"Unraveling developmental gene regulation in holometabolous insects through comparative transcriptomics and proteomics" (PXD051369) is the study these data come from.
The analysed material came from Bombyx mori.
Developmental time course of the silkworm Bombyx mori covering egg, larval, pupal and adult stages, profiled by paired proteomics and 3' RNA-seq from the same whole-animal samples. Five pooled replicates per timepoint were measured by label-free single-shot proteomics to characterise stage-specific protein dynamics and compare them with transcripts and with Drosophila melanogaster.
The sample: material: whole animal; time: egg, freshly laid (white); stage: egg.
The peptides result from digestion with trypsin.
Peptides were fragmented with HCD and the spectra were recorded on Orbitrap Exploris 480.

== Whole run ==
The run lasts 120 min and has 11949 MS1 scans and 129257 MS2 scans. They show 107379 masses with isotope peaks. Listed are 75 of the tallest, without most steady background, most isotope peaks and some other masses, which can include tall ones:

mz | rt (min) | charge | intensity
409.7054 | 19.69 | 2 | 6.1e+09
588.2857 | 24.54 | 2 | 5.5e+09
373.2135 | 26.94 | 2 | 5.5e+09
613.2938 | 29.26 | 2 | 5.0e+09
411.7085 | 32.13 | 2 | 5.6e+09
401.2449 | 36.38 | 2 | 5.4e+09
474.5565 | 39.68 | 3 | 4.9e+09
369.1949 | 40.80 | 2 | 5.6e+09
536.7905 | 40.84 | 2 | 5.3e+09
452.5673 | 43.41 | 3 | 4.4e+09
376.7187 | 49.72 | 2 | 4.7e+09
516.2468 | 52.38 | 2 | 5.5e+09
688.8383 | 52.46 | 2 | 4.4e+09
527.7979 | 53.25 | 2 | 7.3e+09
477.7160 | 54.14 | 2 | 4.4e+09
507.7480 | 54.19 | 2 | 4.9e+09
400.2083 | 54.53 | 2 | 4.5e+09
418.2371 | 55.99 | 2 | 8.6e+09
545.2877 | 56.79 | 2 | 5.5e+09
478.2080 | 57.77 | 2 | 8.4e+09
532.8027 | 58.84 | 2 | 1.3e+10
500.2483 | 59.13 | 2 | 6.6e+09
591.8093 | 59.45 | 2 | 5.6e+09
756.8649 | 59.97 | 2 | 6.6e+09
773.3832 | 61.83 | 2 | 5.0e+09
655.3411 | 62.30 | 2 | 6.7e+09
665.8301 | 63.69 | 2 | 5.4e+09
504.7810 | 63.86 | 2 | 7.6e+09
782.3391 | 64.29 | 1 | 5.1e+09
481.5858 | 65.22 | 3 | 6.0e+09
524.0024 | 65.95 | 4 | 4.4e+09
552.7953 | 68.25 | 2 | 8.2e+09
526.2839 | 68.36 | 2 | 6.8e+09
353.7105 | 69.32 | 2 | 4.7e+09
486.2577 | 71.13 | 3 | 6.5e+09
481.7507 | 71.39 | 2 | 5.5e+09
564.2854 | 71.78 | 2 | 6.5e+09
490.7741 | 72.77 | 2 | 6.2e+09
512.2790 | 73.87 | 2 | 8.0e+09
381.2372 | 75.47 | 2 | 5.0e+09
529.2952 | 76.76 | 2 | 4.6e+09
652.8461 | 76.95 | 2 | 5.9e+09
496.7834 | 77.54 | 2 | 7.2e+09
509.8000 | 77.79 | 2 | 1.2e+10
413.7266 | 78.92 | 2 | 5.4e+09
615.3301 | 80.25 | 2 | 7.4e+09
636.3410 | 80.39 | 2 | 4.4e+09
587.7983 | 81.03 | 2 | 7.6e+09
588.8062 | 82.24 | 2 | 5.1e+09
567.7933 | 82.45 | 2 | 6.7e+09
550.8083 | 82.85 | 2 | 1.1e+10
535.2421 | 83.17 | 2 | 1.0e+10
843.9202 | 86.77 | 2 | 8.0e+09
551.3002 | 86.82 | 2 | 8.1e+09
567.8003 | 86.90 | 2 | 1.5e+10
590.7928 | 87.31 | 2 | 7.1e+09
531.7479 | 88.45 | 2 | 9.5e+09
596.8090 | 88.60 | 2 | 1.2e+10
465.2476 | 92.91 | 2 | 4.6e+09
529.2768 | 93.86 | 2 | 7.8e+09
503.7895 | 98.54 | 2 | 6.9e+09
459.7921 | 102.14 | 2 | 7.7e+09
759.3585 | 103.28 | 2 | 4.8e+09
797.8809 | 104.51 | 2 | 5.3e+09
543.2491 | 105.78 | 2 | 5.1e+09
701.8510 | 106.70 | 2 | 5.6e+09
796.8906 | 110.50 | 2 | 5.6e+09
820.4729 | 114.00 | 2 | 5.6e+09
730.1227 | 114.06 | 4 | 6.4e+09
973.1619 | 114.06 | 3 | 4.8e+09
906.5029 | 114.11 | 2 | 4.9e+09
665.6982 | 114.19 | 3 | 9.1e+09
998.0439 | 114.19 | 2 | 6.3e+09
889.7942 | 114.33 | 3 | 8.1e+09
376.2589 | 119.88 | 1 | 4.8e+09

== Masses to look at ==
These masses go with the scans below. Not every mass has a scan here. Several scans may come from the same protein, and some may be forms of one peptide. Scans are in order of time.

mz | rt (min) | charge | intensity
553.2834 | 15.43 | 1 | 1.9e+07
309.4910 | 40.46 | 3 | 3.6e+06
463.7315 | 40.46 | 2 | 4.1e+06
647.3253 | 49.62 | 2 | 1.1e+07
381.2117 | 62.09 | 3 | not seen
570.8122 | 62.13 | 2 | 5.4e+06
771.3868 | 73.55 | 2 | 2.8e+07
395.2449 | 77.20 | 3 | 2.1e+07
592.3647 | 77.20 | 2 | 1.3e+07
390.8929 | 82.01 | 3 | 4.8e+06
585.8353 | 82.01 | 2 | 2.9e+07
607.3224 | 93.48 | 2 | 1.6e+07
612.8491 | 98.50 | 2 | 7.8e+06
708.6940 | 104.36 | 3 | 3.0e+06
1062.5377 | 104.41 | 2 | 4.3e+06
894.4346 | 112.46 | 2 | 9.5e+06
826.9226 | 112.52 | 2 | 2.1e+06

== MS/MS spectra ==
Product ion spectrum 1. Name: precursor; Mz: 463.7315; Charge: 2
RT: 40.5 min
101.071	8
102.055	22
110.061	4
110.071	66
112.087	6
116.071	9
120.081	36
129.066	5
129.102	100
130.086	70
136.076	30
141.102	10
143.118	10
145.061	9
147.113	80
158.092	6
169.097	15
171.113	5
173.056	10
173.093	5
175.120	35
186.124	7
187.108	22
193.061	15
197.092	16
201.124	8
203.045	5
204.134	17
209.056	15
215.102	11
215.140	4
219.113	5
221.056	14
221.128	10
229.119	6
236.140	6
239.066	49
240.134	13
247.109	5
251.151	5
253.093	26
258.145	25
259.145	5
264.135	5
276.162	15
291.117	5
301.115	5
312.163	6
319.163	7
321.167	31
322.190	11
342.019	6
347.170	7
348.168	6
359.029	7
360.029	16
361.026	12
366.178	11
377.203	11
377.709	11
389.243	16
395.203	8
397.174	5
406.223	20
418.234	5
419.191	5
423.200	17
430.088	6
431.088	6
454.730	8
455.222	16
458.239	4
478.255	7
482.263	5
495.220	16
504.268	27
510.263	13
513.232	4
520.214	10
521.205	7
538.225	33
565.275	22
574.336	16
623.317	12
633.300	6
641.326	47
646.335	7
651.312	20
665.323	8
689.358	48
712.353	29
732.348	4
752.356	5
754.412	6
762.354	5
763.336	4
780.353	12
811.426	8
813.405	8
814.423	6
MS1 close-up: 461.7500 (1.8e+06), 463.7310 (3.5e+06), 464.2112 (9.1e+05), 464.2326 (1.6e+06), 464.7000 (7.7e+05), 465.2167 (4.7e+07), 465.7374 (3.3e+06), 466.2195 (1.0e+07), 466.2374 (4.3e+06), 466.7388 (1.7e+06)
Best match: N(+0.98)GLHDLEK
Match probability: 0.99
Peak annotations: 102.06 Imm-E, 110.07 Imm-H, 129.10 y1-H2O, 130.09 y1-NH3, 145.06 a2, 147.11 y1, 173.06 b2, 258.15 a3, 312.16 y5-H2O^2+, 321.17 y5^2+, 366.18 internal LHD, 377.71 y6^2+, 389.24 y3, 395.20 a4, 406.22 y7^2+, 423.20 b4, 454.73 p-H2O^2+, 455.22 p-NH3^2+, 495.22 internal HDLE, 504.27 y4, 520.21 b5-H2O, 521.21 b5-NH3, 538.23 b5, 623.32 y5-H2O, 633.30 b6-H2O, 641.33 y5, 651.31 b6, 752.36 a7, 754.41 y6, 763.34 b7-NH3, 780.35 b7, 811.43 y7

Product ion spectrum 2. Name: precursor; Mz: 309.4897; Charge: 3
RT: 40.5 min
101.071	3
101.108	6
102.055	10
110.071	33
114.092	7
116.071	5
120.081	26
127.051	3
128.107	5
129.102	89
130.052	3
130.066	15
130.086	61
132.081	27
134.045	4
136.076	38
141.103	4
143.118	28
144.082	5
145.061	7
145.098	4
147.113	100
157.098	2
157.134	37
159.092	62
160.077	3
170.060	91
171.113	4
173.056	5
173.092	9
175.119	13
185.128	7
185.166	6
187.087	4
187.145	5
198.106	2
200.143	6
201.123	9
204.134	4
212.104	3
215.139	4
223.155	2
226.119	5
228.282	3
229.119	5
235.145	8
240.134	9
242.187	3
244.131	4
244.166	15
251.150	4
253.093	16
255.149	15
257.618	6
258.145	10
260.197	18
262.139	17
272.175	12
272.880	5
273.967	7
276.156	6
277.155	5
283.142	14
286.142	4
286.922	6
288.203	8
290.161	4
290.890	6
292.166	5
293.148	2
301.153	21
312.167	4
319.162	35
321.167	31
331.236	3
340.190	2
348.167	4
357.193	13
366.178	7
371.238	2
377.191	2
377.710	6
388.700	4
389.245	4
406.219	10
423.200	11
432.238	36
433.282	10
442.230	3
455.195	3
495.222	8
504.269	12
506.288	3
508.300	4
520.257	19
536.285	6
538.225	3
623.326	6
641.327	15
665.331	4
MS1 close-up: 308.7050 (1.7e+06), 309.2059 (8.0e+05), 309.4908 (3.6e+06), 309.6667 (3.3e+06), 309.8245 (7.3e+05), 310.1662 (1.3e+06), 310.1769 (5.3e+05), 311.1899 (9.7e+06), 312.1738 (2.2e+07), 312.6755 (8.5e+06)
The same neutral mass as scan 1, in a different charge state and at about the same time. Shared peaks include scan 1's b5, y1, y3, y4, y5, y5^2+, y6^2+ and y7^2+.
Best match: N(+0.98)GLHDLEK
Match probability: 0.99
Peak annotations: 101.11 Imm-K, 102.06 Imm-E, 110.07 Imm-H, 129.10 y1-H2O, 130.07 y2-NH3^2+, 130.09 y1-NH3, 145.06 a2, 147.11 y1, 173.06 b2, 212.10 b4^2+, 258.15 a3, 276.16 y2, 286.14 b3, 321.17 y5^2+, 366.18 internal LHD, 377.71 y6^2+, 389.25 y3, 406.22 y7^2+, 423.20 b4, 495.22 internal HDLE, 504.27 y4, 538.23 b5, 641.33 y5

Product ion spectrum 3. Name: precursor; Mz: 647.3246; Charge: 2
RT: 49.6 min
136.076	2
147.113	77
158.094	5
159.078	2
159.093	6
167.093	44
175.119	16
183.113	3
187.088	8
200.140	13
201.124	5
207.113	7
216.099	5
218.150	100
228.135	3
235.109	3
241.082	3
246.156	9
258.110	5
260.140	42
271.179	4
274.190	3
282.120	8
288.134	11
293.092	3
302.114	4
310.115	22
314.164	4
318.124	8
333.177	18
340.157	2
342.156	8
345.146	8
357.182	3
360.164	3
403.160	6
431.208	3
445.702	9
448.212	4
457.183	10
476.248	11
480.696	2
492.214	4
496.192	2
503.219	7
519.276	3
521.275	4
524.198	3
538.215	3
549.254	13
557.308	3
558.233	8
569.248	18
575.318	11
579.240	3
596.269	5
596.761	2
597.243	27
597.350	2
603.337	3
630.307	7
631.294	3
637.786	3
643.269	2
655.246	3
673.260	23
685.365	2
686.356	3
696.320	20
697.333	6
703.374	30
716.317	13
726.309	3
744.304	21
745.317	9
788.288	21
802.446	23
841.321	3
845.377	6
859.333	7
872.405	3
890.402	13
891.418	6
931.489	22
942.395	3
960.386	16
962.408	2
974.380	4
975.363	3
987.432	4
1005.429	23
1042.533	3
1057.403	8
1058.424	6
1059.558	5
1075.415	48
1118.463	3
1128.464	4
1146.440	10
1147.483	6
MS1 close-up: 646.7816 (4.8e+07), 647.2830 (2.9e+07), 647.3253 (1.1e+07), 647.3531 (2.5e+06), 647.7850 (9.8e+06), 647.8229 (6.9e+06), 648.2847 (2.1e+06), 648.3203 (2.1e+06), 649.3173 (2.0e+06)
Best match: FSQEVQVTEAR
Match probability: 0.99
Peak annotations: 158.09 y1-NH3, 175.12 y1, 207.11 a2, 235.11 b2, 246.16 y2, 476.25 y4, 492.21 b4, 521.28 y9-H2O^2+, 557.31 y5-H2O, 575.32 y5, 685.37 y6-H2O, 686.36 y6-NH3, 703.37 y6, 802.45 y7, 931.49 y8, 1042.53 y9-NH3, 1059.56 y9

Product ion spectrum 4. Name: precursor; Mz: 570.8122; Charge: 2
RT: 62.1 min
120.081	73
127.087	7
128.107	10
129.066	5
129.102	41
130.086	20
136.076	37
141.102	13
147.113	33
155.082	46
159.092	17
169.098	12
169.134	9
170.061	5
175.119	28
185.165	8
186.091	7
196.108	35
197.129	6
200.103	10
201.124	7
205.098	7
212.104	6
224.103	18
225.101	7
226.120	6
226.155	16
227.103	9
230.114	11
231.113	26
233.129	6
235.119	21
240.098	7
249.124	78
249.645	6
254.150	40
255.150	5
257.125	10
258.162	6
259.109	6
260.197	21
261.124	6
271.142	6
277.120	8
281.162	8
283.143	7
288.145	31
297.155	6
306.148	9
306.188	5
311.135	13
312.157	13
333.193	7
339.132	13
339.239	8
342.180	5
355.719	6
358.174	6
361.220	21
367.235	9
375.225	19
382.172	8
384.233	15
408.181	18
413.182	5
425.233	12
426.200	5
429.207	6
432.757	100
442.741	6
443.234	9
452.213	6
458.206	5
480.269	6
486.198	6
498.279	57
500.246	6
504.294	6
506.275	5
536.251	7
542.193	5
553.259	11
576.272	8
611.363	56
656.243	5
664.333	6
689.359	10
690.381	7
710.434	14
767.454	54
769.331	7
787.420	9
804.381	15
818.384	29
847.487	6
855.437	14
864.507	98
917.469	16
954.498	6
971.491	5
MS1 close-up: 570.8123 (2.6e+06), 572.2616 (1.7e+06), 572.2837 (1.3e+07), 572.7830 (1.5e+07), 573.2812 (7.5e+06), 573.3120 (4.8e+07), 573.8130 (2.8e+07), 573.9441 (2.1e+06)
Best match: EFPGVIHSVR
Match probability: 0.99
Peak annotations: 120.08 Imm-F, 127.09 internal PG-CO, 155.08 internal PG, 175.12 y1, 249.12 a2, 254.15 internal PGV, 259.11 b2-H2O, 277.12 b2, 306.19 y5^2+, 355.72 y6^2+, 361.22 y3, 367.24 internal PGVI, 375.23 y7-H2O^2+, 384.23 y7^2+, 413.18 b4-H2O, 432.76 y8^2+, 480.27 y4-H2O, 498.28 y4, 504.29 internal PGVIH, 611.36 y5, 710.43 y6, 767.45 y7, 847.49 y8-NH3, 864.51 y8

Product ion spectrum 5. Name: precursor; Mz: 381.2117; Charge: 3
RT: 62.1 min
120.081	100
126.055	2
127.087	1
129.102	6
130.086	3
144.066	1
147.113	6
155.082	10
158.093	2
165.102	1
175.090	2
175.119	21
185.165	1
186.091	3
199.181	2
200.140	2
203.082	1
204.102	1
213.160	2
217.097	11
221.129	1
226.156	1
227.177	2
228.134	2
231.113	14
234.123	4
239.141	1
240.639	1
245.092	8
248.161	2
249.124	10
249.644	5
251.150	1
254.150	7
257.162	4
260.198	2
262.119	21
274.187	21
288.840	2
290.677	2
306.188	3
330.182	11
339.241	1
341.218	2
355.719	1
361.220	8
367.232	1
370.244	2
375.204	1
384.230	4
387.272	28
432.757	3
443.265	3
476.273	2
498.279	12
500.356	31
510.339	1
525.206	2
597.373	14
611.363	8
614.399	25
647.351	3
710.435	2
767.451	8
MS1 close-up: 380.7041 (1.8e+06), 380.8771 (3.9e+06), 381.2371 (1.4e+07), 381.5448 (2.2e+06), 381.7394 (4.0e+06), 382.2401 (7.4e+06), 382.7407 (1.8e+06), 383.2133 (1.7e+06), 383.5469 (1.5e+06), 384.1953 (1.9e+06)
Best match: EFPGVIHSVR via the M+1 peak
Match probability: 0.99
Peak annotations: 120.08 Imm-F, 127.09 internal PG-CO, 155.08 internal PG, 158.09 y1-NH3, 175.12 y1, 185.17 internal VI-CO, 213.16 internal VI, 240.64 y4-H2O^2+, 249.12 a2, 249.64 y4^2+, 251.15 internal IH, 254.15 internal PGV, 257.16 y2-NH3, 274.19 y2, 288.84 y8^3+, 306.19 y5^2+, 355.72 y6^2+, 361.22 y3, 367.23 internal PGVI, 375.20 p-NH3^3+, 384.23 y7^2+, 432.76 y8^2+, 498.28 y4, 611.36 y5, 710.44 y6, 767.45 y7

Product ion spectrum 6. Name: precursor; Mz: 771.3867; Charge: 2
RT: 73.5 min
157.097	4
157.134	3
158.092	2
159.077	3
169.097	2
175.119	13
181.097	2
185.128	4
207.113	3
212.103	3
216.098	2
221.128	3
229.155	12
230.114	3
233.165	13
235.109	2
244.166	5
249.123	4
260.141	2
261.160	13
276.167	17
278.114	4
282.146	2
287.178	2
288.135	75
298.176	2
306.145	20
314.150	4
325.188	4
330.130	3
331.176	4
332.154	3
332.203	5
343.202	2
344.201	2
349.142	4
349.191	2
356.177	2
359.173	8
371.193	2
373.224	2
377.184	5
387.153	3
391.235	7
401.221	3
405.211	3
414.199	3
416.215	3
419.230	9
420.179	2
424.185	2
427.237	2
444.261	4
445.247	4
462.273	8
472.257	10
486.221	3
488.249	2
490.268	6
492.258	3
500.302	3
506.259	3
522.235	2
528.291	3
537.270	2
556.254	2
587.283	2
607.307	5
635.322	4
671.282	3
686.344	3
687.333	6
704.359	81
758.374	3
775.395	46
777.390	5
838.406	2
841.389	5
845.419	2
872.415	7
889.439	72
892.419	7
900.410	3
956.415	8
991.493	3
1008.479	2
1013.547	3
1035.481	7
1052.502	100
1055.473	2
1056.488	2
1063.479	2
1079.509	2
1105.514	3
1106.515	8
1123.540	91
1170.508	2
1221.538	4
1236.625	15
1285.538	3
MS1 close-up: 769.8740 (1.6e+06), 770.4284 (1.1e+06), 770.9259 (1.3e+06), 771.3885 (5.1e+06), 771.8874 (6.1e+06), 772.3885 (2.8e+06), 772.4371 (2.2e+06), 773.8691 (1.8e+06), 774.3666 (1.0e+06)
Best match: GTFLAYNAPTTETR
Match probability: 0.99
Peak annotations: 157.13 internal LA-CO, 158.09 y1-NH3, 159.08 b2, 169.10 internal AP, 175.12 y1, 185.13 internal LA, 207.11 internal AY-CO, 221.13 internal TF-CO, 233.17 internal FL-CO, 235.11 internal AY, 249.12 internal TF, 261.16 internal FL, 276.17 y2, 278.11 internal YN, 288.14 b3-H2O, 306.15 b3, 371.19 internal APTT, 391.24 a4, 401.22 b4-H2O, 405.21 y3, 419.23 b4, 462.27 a5, 472.26 b5-H2O, 488.25 y4-H2O, 490.27 b5, 506.26 y4, 607.31 y5, 635.32 b6-H2O, 686.34 y6-H2O, 687.33 y6-NH3, 704.36 y6, 758.37 y7-NH3, 775.40 y7, 838.41 b8, 872.42 y8-NH3, 889.44 y8, 1035.48 y9-NH3, 1052.50 y9, 1106.52 y10-NH3, 1123.54 y10, 1236.63 y11

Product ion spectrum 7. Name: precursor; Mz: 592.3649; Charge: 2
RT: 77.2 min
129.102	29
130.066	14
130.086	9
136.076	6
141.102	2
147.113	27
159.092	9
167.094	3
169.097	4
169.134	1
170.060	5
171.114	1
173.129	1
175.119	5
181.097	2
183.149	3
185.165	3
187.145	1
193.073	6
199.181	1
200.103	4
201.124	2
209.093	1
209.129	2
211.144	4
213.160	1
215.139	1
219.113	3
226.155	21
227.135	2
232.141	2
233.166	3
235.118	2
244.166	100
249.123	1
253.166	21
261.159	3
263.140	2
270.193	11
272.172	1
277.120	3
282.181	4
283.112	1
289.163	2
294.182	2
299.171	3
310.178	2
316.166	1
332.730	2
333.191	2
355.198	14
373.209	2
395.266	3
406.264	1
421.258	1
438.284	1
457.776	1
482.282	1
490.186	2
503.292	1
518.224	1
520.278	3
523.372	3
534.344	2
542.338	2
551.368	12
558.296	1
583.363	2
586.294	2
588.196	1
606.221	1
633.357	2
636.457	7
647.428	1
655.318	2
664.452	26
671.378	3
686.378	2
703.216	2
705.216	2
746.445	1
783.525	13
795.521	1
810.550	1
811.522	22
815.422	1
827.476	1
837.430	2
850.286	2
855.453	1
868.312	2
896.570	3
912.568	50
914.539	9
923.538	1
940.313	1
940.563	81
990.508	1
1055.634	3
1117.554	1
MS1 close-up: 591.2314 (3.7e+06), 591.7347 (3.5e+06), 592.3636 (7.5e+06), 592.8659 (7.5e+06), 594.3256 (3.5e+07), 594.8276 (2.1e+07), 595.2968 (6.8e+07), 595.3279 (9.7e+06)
Best match: LRPALIFEPK
Match probability: 0.99
Peak annotations: 129.10 y1-H2O, 130.09 y1-NH3, 141.10 internal PA-CO, 147.11 y1, 169.10 internal PA, 226.16 y2-H2O, 233.17 internal IF-CO, 244.17 y2, 249.12 internal FE-CO, 253.17 b2-NH3, 261.16 internal IF, 270.19 b2, 277.12 internal FE, 282.18 internal PAL, 332.73 b6^2+, 355.20 y3-H2O, 373.21 y3, 395.27 internal PALI, 406.26 b7^2+, 421.26 b4-NH3, 438.28 b4, 457.78 y8^2+, 520.28 y4, 523.37 a5, 534.34 b5-NH3, 542.34 internal PALIF, 551.37 b5, 583.36 p-H2O^2+, 633.36 y5, 636.46 a6, 647.43 b6-NH3, 664.45 b6, 671.38 internal PALIFE, 746.45 y6, 783.53 a7, 811.52 b7, 912.57 a8, 914.54 y8, 923.54 b8-NH3, 940.56 b8

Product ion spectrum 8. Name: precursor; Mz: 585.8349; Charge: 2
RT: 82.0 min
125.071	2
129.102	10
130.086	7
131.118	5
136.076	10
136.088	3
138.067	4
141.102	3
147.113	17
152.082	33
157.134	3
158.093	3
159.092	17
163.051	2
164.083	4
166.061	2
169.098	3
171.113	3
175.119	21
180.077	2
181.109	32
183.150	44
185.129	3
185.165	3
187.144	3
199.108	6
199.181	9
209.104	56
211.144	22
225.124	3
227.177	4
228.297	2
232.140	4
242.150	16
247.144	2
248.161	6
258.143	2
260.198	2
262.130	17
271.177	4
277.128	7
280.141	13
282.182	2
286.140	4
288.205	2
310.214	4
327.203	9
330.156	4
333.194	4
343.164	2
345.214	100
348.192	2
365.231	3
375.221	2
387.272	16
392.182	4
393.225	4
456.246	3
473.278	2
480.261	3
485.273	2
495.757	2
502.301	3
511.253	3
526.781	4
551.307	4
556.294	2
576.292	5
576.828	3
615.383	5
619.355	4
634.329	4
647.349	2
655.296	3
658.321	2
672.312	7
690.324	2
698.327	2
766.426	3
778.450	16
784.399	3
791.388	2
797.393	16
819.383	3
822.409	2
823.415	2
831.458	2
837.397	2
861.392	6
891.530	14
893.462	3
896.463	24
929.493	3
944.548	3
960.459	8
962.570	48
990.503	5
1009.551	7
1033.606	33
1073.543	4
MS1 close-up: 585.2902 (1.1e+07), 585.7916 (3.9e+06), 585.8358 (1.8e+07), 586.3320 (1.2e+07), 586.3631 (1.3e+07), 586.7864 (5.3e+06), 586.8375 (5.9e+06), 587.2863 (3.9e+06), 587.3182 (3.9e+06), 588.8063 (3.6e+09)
Best match: HAAIYLDVLR
Match probability: 0.99
Peak annotations: 136.08 Imm-Y, 158.09 y1-NH3, 175.12 y1, 181.11 a2, 209.10 b2, 262.13 b3-H2O, 271.18 y2-NH3, 280.14 b3, 288.21 y2, 348.19 internal AIY, 365.23 a4, 387.27 y3, 392.18 internal YLD, 393.23 b4, 473.28 y8-NH3^2+, 485.27 y4-NH3, 502.30 y4, 556.29 b5, 576.83 p-H2O^2+, 615.38 y5, 778.45 y6, 784.40 b7, 891.53 y7, 962.57 y8, 1033.61 y9

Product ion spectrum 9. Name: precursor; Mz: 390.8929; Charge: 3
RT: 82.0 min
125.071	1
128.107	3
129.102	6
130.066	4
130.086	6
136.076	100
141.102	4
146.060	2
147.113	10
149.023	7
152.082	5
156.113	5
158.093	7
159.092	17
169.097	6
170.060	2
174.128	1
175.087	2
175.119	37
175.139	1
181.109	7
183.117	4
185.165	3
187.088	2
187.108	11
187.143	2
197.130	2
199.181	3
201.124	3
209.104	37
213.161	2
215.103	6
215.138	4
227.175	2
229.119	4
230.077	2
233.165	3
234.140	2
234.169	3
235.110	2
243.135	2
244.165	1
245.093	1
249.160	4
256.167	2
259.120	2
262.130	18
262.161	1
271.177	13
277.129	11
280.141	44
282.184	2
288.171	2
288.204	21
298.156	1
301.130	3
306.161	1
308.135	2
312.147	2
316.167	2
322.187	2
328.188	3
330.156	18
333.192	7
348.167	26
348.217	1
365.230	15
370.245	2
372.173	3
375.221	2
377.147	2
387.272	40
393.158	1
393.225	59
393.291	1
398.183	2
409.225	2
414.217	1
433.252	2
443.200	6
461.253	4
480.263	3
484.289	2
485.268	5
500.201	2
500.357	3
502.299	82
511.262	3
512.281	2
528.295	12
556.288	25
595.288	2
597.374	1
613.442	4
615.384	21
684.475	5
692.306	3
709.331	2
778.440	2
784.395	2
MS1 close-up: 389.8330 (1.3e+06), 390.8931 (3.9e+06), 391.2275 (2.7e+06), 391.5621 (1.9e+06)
Same neutral mass as scan 8, at another charge and at about the same time. Recurring here: that scan's b5, b7, y1, y2, y3, y4, y5 and y6.
Best match: HAAIYLDVLR
Match probability: 0.99
Peak annotations: 136.08 Imm-Y, 158.09 y1-NH3, 175.12 y1, 181.11 a2, 185.17 internal VL-CO, 187.11 internal DV-CO, 201.12 internal LD-CO, 209.10 b2, 213.16 internal VL, 215.10 internal DV, 229.12 internal LD, 256.17 internal AAI, 262.13 b3-H2O, 271.18 y2-NH3, 280.14 b3, 288.20 y2, 328.19 internal LDV, 365.23 a4, 370.25 y3-NH3, 387.27 y3, 393.23 b4, 484.29 y4-H2O, 485.27 y4-NH3, 502.30 y4, 528.30 a5, 556.29 b5, 597.37 y5-H2O, 615.38 y5, 778.44 y6, 784.40 b7

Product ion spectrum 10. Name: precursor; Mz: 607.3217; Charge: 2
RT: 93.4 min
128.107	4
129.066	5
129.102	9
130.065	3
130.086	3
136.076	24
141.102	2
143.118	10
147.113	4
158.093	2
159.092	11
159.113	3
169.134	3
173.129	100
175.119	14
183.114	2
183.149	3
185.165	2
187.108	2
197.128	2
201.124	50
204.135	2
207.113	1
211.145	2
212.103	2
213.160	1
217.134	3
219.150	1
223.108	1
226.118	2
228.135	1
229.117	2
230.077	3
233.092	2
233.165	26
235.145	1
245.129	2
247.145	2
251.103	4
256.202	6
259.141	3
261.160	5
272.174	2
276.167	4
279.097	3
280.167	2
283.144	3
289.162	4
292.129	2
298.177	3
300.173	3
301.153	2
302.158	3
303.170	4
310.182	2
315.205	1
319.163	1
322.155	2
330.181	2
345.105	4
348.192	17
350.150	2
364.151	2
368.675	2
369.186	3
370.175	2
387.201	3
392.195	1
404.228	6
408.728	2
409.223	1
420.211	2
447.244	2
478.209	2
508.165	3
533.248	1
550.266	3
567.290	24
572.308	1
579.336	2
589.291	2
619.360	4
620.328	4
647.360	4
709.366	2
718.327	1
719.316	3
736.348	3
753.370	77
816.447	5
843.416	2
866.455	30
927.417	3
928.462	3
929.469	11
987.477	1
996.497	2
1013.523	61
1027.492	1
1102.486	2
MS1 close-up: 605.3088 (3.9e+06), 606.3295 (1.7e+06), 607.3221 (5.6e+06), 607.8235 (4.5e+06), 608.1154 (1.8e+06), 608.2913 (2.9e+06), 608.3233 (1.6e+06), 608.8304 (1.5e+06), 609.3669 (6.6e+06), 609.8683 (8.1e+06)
Best match: TVFIWYQTR
Match probability: 0.99
Peak annotations: 136.08 Imm-Y, 158.09 y1-NH3, 159.09 Imm-W, 173.13 a2, 175.12 y1, 183.11 b2-H2O, 201.12 b2, 219.15 internal VF-CO, 233.17 internal FI-CO, 247.15 internal VF, 259.14 y2-NH3, 261.16 internal FI, 276.17 y2, 292.13 internal YQ, 300.17 internal IW, 322.16 internal WY-CO, 330.18 b3-H2O, 348.19 b3, 350.15 internal WY, 368.68 y5-NH3^2+, 387.20 y3-NH3, 404.23 y3, 478.21 internal WYQ, 550.27 y4-NH3, 567.29 y4, 619.36 a5, 647.36 b5, 736.35 y5-NH3, 753.37 y5, 866.46 y6, 996.50 y7-NH3, 1013.52 y7

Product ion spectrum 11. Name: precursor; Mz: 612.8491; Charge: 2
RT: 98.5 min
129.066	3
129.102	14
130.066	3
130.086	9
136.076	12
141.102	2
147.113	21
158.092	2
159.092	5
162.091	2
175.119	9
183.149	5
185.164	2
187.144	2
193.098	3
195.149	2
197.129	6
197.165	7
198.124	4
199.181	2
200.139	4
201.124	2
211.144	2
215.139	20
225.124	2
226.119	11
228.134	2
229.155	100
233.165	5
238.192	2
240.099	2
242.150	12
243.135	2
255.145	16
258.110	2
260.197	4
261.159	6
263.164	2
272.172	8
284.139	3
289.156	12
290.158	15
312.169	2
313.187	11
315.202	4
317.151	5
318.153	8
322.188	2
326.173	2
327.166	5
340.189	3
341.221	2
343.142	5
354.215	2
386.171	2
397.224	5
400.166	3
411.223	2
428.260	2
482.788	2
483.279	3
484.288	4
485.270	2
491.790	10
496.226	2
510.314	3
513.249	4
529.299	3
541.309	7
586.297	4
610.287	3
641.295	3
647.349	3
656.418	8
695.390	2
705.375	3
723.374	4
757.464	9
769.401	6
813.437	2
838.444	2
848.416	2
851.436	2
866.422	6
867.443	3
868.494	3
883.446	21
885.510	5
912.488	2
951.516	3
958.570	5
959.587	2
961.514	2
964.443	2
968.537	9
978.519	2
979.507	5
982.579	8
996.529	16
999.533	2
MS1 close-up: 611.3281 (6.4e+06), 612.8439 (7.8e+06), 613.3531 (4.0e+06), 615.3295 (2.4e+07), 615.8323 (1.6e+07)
Best match: ELPQTPWLIK
Match probability: 0.90
Peak annotations: 129.10 y1-H2O, 130.09 y1-NH3, 147.11 y1, 159.09 Imm-W, 215.14 a2, 225.12 b2-H2O, 243.14 b2, 260.20 y2, 340.19 b3, 482.79 y8-H2O^2+, 483.28 y8-NH3^2+, 491.79 y8^2+, 656.42 y5, 757.46 y6, 868.49 y7-NH3, 885.51 y7, 982.58 y8

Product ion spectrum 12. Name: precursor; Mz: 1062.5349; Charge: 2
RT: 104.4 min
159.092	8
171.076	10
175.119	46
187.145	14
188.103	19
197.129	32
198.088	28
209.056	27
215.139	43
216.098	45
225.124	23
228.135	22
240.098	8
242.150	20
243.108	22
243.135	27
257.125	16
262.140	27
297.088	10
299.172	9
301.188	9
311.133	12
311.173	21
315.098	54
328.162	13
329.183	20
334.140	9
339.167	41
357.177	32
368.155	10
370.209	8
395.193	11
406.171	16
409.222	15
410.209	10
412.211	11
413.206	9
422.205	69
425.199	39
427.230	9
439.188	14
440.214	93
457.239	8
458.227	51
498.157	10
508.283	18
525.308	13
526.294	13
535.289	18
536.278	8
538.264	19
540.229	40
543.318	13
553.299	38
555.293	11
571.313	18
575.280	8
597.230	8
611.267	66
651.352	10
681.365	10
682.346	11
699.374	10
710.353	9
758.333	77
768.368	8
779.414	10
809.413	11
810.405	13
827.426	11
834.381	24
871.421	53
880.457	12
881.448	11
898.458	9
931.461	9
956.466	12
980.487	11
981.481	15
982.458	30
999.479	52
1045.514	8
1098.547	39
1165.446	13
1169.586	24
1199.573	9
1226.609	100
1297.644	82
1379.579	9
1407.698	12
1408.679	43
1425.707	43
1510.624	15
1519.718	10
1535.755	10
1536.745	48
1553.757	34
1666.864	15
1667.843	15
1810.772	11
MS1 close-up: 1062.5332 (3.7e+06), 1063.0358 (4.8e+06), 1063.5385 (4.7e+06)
Best match: ELNTLQQAGAVQLFADYDK
Match probability: 0.99
Peak annotations: 188.10 internal NT-CO, 198.09 internal NT-H2O, 215.14 a2, 216.10 internal NT, 225.12 b2-H2O, 228.14 internal LN, 242.15 internal LQ, 243.14 b2, 257.13 internal QQ, 262.14 y2, 299.17 internal AVQ, 328.16 internal QQA, 329.18 a3, 334.14 internal FAD, 339.17 b3-H2O, 357.18 b3, 370.21 internal LQQ, 425.20 y3, 440.21 b4-H2O, 457.24 internal NTLQ, 458.23 b4, 540.23 y4, 543.32 a5, 553.30 b5-H2O, 571.31 b5, 611.27 y5, 681.37 b6-H2O, 682.35 b6-NH3, 699.37 b6, 758.33 y6, 809.41 b7-H2O, 810.41 b7-NH3, 827.43 b7, 871.42 y7, 880.46 b8-H2O, 898.46 b8, 982.46 y8-NH3, 999.48 y8, 1098.55 y9, 1169.59 y10, 1226.61 y11, 1297.64 y12, 1407.70 y13-H2O, 1408.68 y13-NH3, 1425.71 y13, 1535.76 y14-H2O, 1536.75 y14-NH3, 1553.76 y14

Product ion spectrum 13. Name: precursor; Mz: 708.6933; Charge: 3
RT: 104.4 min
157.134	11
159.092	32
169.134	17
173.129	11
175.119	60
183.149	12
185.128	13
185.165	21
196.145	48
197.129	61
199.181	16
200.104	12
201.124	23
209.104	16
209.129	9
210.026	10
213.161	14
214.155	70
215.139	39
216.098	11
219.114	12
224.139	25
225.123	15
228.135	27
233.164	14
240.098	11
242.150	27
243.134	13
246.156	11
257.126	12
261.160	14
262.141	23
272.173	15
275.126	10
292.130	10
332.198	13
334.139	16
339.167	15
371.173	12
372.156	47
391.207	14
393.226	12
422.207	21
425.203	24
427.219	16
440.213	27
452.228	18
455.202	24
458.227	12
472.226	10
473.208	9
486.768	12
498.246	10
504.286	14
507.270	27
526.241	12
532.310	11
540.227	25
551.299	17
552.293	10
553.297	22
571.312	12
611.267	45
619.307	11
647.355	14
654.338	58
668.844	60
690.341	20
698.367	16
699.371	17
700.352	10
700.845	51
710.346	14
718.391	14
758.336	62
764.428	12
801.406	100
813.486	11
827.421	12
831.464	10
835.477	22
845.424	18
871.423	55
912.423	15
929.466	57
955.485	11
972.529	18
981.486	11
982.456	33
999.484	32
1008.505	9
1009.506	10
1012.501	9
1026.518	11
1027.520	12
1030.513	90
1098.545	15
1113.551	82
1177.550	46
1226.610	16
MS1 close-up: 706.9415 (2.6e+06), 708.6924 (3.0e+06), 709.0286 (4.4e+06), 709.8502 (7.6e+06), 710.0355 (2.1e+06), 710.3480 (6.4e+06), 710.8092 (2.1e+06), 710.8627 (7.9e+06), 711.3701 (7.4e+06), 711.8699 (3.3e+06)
Same neutral mass as scan 12, at another charge and at about the same time. Shared peaks include that scan's y3, y4, y5, y6, y7, y8, y9 and y11.
Best match: ELNTLQQAGAVQLFADYDK
Match probability: 0.99
Peak annotations: 200.10 internal AGA, 215.14 a2, 225.12 b2-H2O, 228.14 internal GAV, 243.13 b2, 257.13 internal QAG, 262.14 y2, 332.20 internal LFA, 334.14 internal FAD, 339.17 b3-H2O, 425.20 y3, 440.21 b4-H2O, 458.23 b4, 540.23 y4, 553.30 b5-H2O, 571.31 b5, 611.27 y5, 699.37 b6, 758.34 y6, 827.42 b7, 871.42 y7, 955.49 b9, 981.49 y8-H2O, 982.46 y8-NH3, 999.48 y8, 1008.51 b10-H2O, 1009.51 b10-NH3, 1026.52 b10, 1027.52 b10 iso1, 1098.55 y9, 1226.61 y11

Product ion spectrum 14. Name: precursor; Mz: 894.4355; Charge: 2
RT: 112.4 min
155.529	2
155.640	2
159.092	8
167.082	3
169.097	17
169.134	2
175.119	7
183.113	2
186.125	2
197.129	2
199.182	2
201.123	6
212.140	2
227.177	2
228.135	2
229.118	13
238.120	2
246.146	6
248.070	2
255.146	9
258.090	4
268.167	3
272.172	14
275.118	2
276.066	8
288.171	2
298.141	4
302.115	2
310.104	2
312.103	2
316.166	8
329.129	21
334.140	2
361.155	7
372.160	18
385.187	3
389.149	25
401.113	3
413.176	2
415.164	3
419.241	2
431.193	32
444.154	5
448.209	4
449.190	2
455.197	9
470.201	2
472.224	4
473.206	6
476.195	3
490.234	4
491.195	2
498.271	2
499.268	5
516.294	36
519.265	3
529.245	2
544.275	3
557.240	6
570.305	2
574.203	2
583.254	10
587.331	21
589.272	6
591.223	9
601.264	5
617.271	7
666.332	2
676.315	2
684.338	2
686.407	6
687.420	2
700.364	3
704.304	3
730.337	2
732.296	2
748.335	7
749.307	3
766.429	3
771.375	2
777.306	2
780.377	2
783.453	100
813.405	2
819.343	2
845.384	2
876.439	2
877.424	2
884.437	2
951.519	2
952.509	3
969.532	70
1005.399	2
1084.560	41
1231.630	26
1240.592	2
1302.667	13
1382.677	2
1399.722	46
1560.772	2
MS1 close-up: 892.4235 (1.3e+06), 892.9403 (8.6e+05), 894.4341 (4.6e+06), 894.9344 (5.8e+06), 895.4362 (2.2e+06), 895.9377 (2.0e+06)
Best match: LDC(+57.02)PAFDWPVAPFPR
Match probability: 0.99
Peak annotations: 159.09 Imm-W, 169.10 internal PA, 169.13 internal PV-CO, 175.12 y1, 197.13 internal PV, 201.12 a2, 229.12 b2, 248.07 internal DC(+57.02)-CO, 255.15 y2-NH3, 258.09 internal C(+57.02)P, 268.17 internal PVA, 272.17 y2, 276.07 internal DC(+57.02), 302.12 internal DW, 316.17 internal PAF, 329.13 internal C(+57.02)PA, 334.14 internal AFD, 361.16 a3, 389.15 b3, 419.24 y3, 431.19 internal PAFD, 444.15 internal DC(+57.02)PA, 476.20 internal C(+57.02)PAF, 499.27 y4-NH3, 516.29 y4, 529.25 a5, 557.24 b5, 570.31 y5-NH3, 587.33 y5, 617.27 internal PAFDW, 676.32 a6, 686.41 y6, 700.36 y12^2+, 704.30 b6, 766.43 y7-NH3, 771.38 y13-H2O^2+, 780.38 y13^2+, 783.45 y7, 819.34 b7, 952.51 y8-NH3, 969.53 y8, 1084.56 y9, 1231.63 y10, 1302.67 y11, 1399.72 y12

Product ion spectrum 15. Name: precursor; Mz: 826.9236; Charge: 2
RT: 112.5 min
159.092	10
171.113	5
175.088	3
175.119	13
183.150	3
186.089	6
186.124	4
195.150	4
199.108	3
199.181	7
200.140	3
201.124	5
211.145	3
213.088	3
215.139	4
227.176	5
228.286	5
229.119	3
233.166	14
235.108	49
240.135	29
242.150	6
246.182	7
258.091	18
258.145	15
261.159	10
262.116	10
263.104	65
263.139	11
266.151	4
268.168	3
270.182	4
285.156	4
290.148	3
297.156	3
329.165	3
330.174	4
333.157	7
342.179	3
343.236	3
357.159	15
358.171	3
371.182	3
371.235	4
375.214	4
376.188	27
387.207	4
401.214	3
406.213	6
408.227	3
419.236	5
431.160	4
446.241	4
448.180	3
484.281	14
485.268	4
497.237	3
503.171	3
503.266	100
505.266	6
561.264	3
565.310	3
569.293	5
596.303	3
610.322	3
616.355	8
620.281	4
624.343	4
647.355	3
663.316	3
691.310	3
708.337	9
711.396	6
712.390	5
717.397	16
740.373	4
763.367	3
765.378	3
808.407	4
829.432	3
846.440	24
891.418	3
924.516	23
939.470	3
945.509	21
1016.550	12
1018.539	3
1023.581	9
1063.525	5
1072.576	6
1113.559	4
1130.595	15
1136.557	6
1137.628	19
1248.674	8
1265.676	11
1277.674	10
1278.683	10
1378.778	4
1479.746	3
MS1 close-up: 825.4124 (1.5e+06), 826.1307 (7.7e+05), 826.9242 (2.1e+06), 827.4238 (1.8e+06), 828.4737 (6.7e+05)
Best match: DFLFNAVETLPC(+57.02)VK
Match probability: 0.99
Peak annotations: 171.11 internal AV, 183.15 internal LP-CO, 186.09 internal NA, 201.12 internal VE-CO, 211.15 internal LP, 215.14 internal TL, 229.12 internal VE, 233.17 internal FL-CO, 235.11 a2, 246.18 y2, 258.09 internal PC(+57.02), 261.16 internal FL, 263.10 b2, 285.16 internal NAV, 333.16 internal FNA, 357.16 internal PC(+57.02)V, 376.19 b3, 406.21 y3, 408.23 internal FLF, 446.24 internal LFNA, 503.27 y4, 616.36 y5, 691.31 b6-NH3, 708.34 b6, 717.40 y6, 846.44 y7, 945.51 y8, 1016.55 y9, 1113.56 y10-NH3, 1130.60 y10, 1277.67 y11, 1278.68 y11 iso1

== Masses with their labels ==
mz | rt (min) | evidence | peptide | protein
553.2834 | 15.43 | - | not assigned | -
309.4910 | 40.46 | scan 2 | N(+0.98)GLHDLEK | (S)-3-amino-2-methylpropionate transaminase (A0A8R2ASE3)
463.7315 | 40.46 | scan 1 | N(+0.98)GLHDLEK | (S)-3-amino-2-methylpropionate transaminase (A0A8R2ASE3)
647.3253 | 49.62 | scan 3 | FSQEVQVTEAR | BmRNRS
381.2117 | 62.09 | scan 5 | EFPGVIHSVR via the M+1 peak | (S)-3-amino-2-methylpropionate transaminase (A0A8R2ASE3)
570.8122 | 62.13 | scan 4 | EFPGVIHSVR | (S)-3-amino-2-methylpropionate transaminase (A0A8R2ASE3)
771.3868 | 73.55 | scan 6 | GTFLAYNAPTTETR | (S)-3-amino-2-methylpropionate transaminase (A0A8R2ASE3)
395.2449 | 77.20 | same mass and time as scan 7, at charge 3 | LRPALIFEPK | (S)-3-amino-2-methylpropionate transaminase (A0A8R2ASE3)
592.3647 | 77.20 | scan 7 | LRPALIFEPK | (S)-3-amino-2-methylpropionate transaminase (A0A8R2ASE3)
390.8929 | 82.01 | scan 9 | HAAIYLDVLR | (S)-3-amino-2-methylpropionate transaminase (A0A8R2ASE3)
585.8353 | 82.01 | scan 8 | HAAIYLDVLR | (S)-3-amino-2-methylpropionate transaminase (A0A8R2ASE3)
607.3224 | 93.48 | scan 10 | TVFIWYQTR | (S)-3-amino-2-methylpropionate transaminase (A0A8R2ASE3)
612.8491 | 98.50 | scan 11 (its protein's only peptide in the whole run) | ELPQTPWLIK | tRNA pseudouridine(55) synthase (A0A8R2DNM6) (rests on one peptide)
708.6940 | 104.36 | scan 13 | ELNTLQQAGAVQLFADYDK | (S)-3-amino-2-methylpropionate transaminase (A0A8R2ASE3)
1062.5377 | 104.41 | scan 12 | ELNTLQQAGAVQLFADYDK | (S)-3-amino-2-methylpropionate transaminase (A0A8R2ASE3)
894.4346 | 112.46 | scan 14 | LDC(+57.02)PAFDWPVAPFPR | (S)-3-amino-2-methylpropionate transaminase (A0A8R2ASE3)
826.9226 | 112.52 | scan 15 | DFLFNAVETLPC(+57.02)VK | BmRNRS

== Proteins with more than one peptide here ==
- Scans 1, 2, 4, 5, 6, 7, 8, 9, 10, 12, 13 and 14: 8 peptides of (S)-3-amino-2-methylpropionate transaminase (A0A8R2ASE3). These scans cover residues 45-63, 158-166, 221-235, 402-419, 422-435 and 459-478 of its 484 residues.
- Scans 3 and 15: 2 peptides of ribonucleoside-diphosphate reductase (BmRNRS, H9JVE7). These scans cover residues 135-145 and 177-190 of its 375 residues.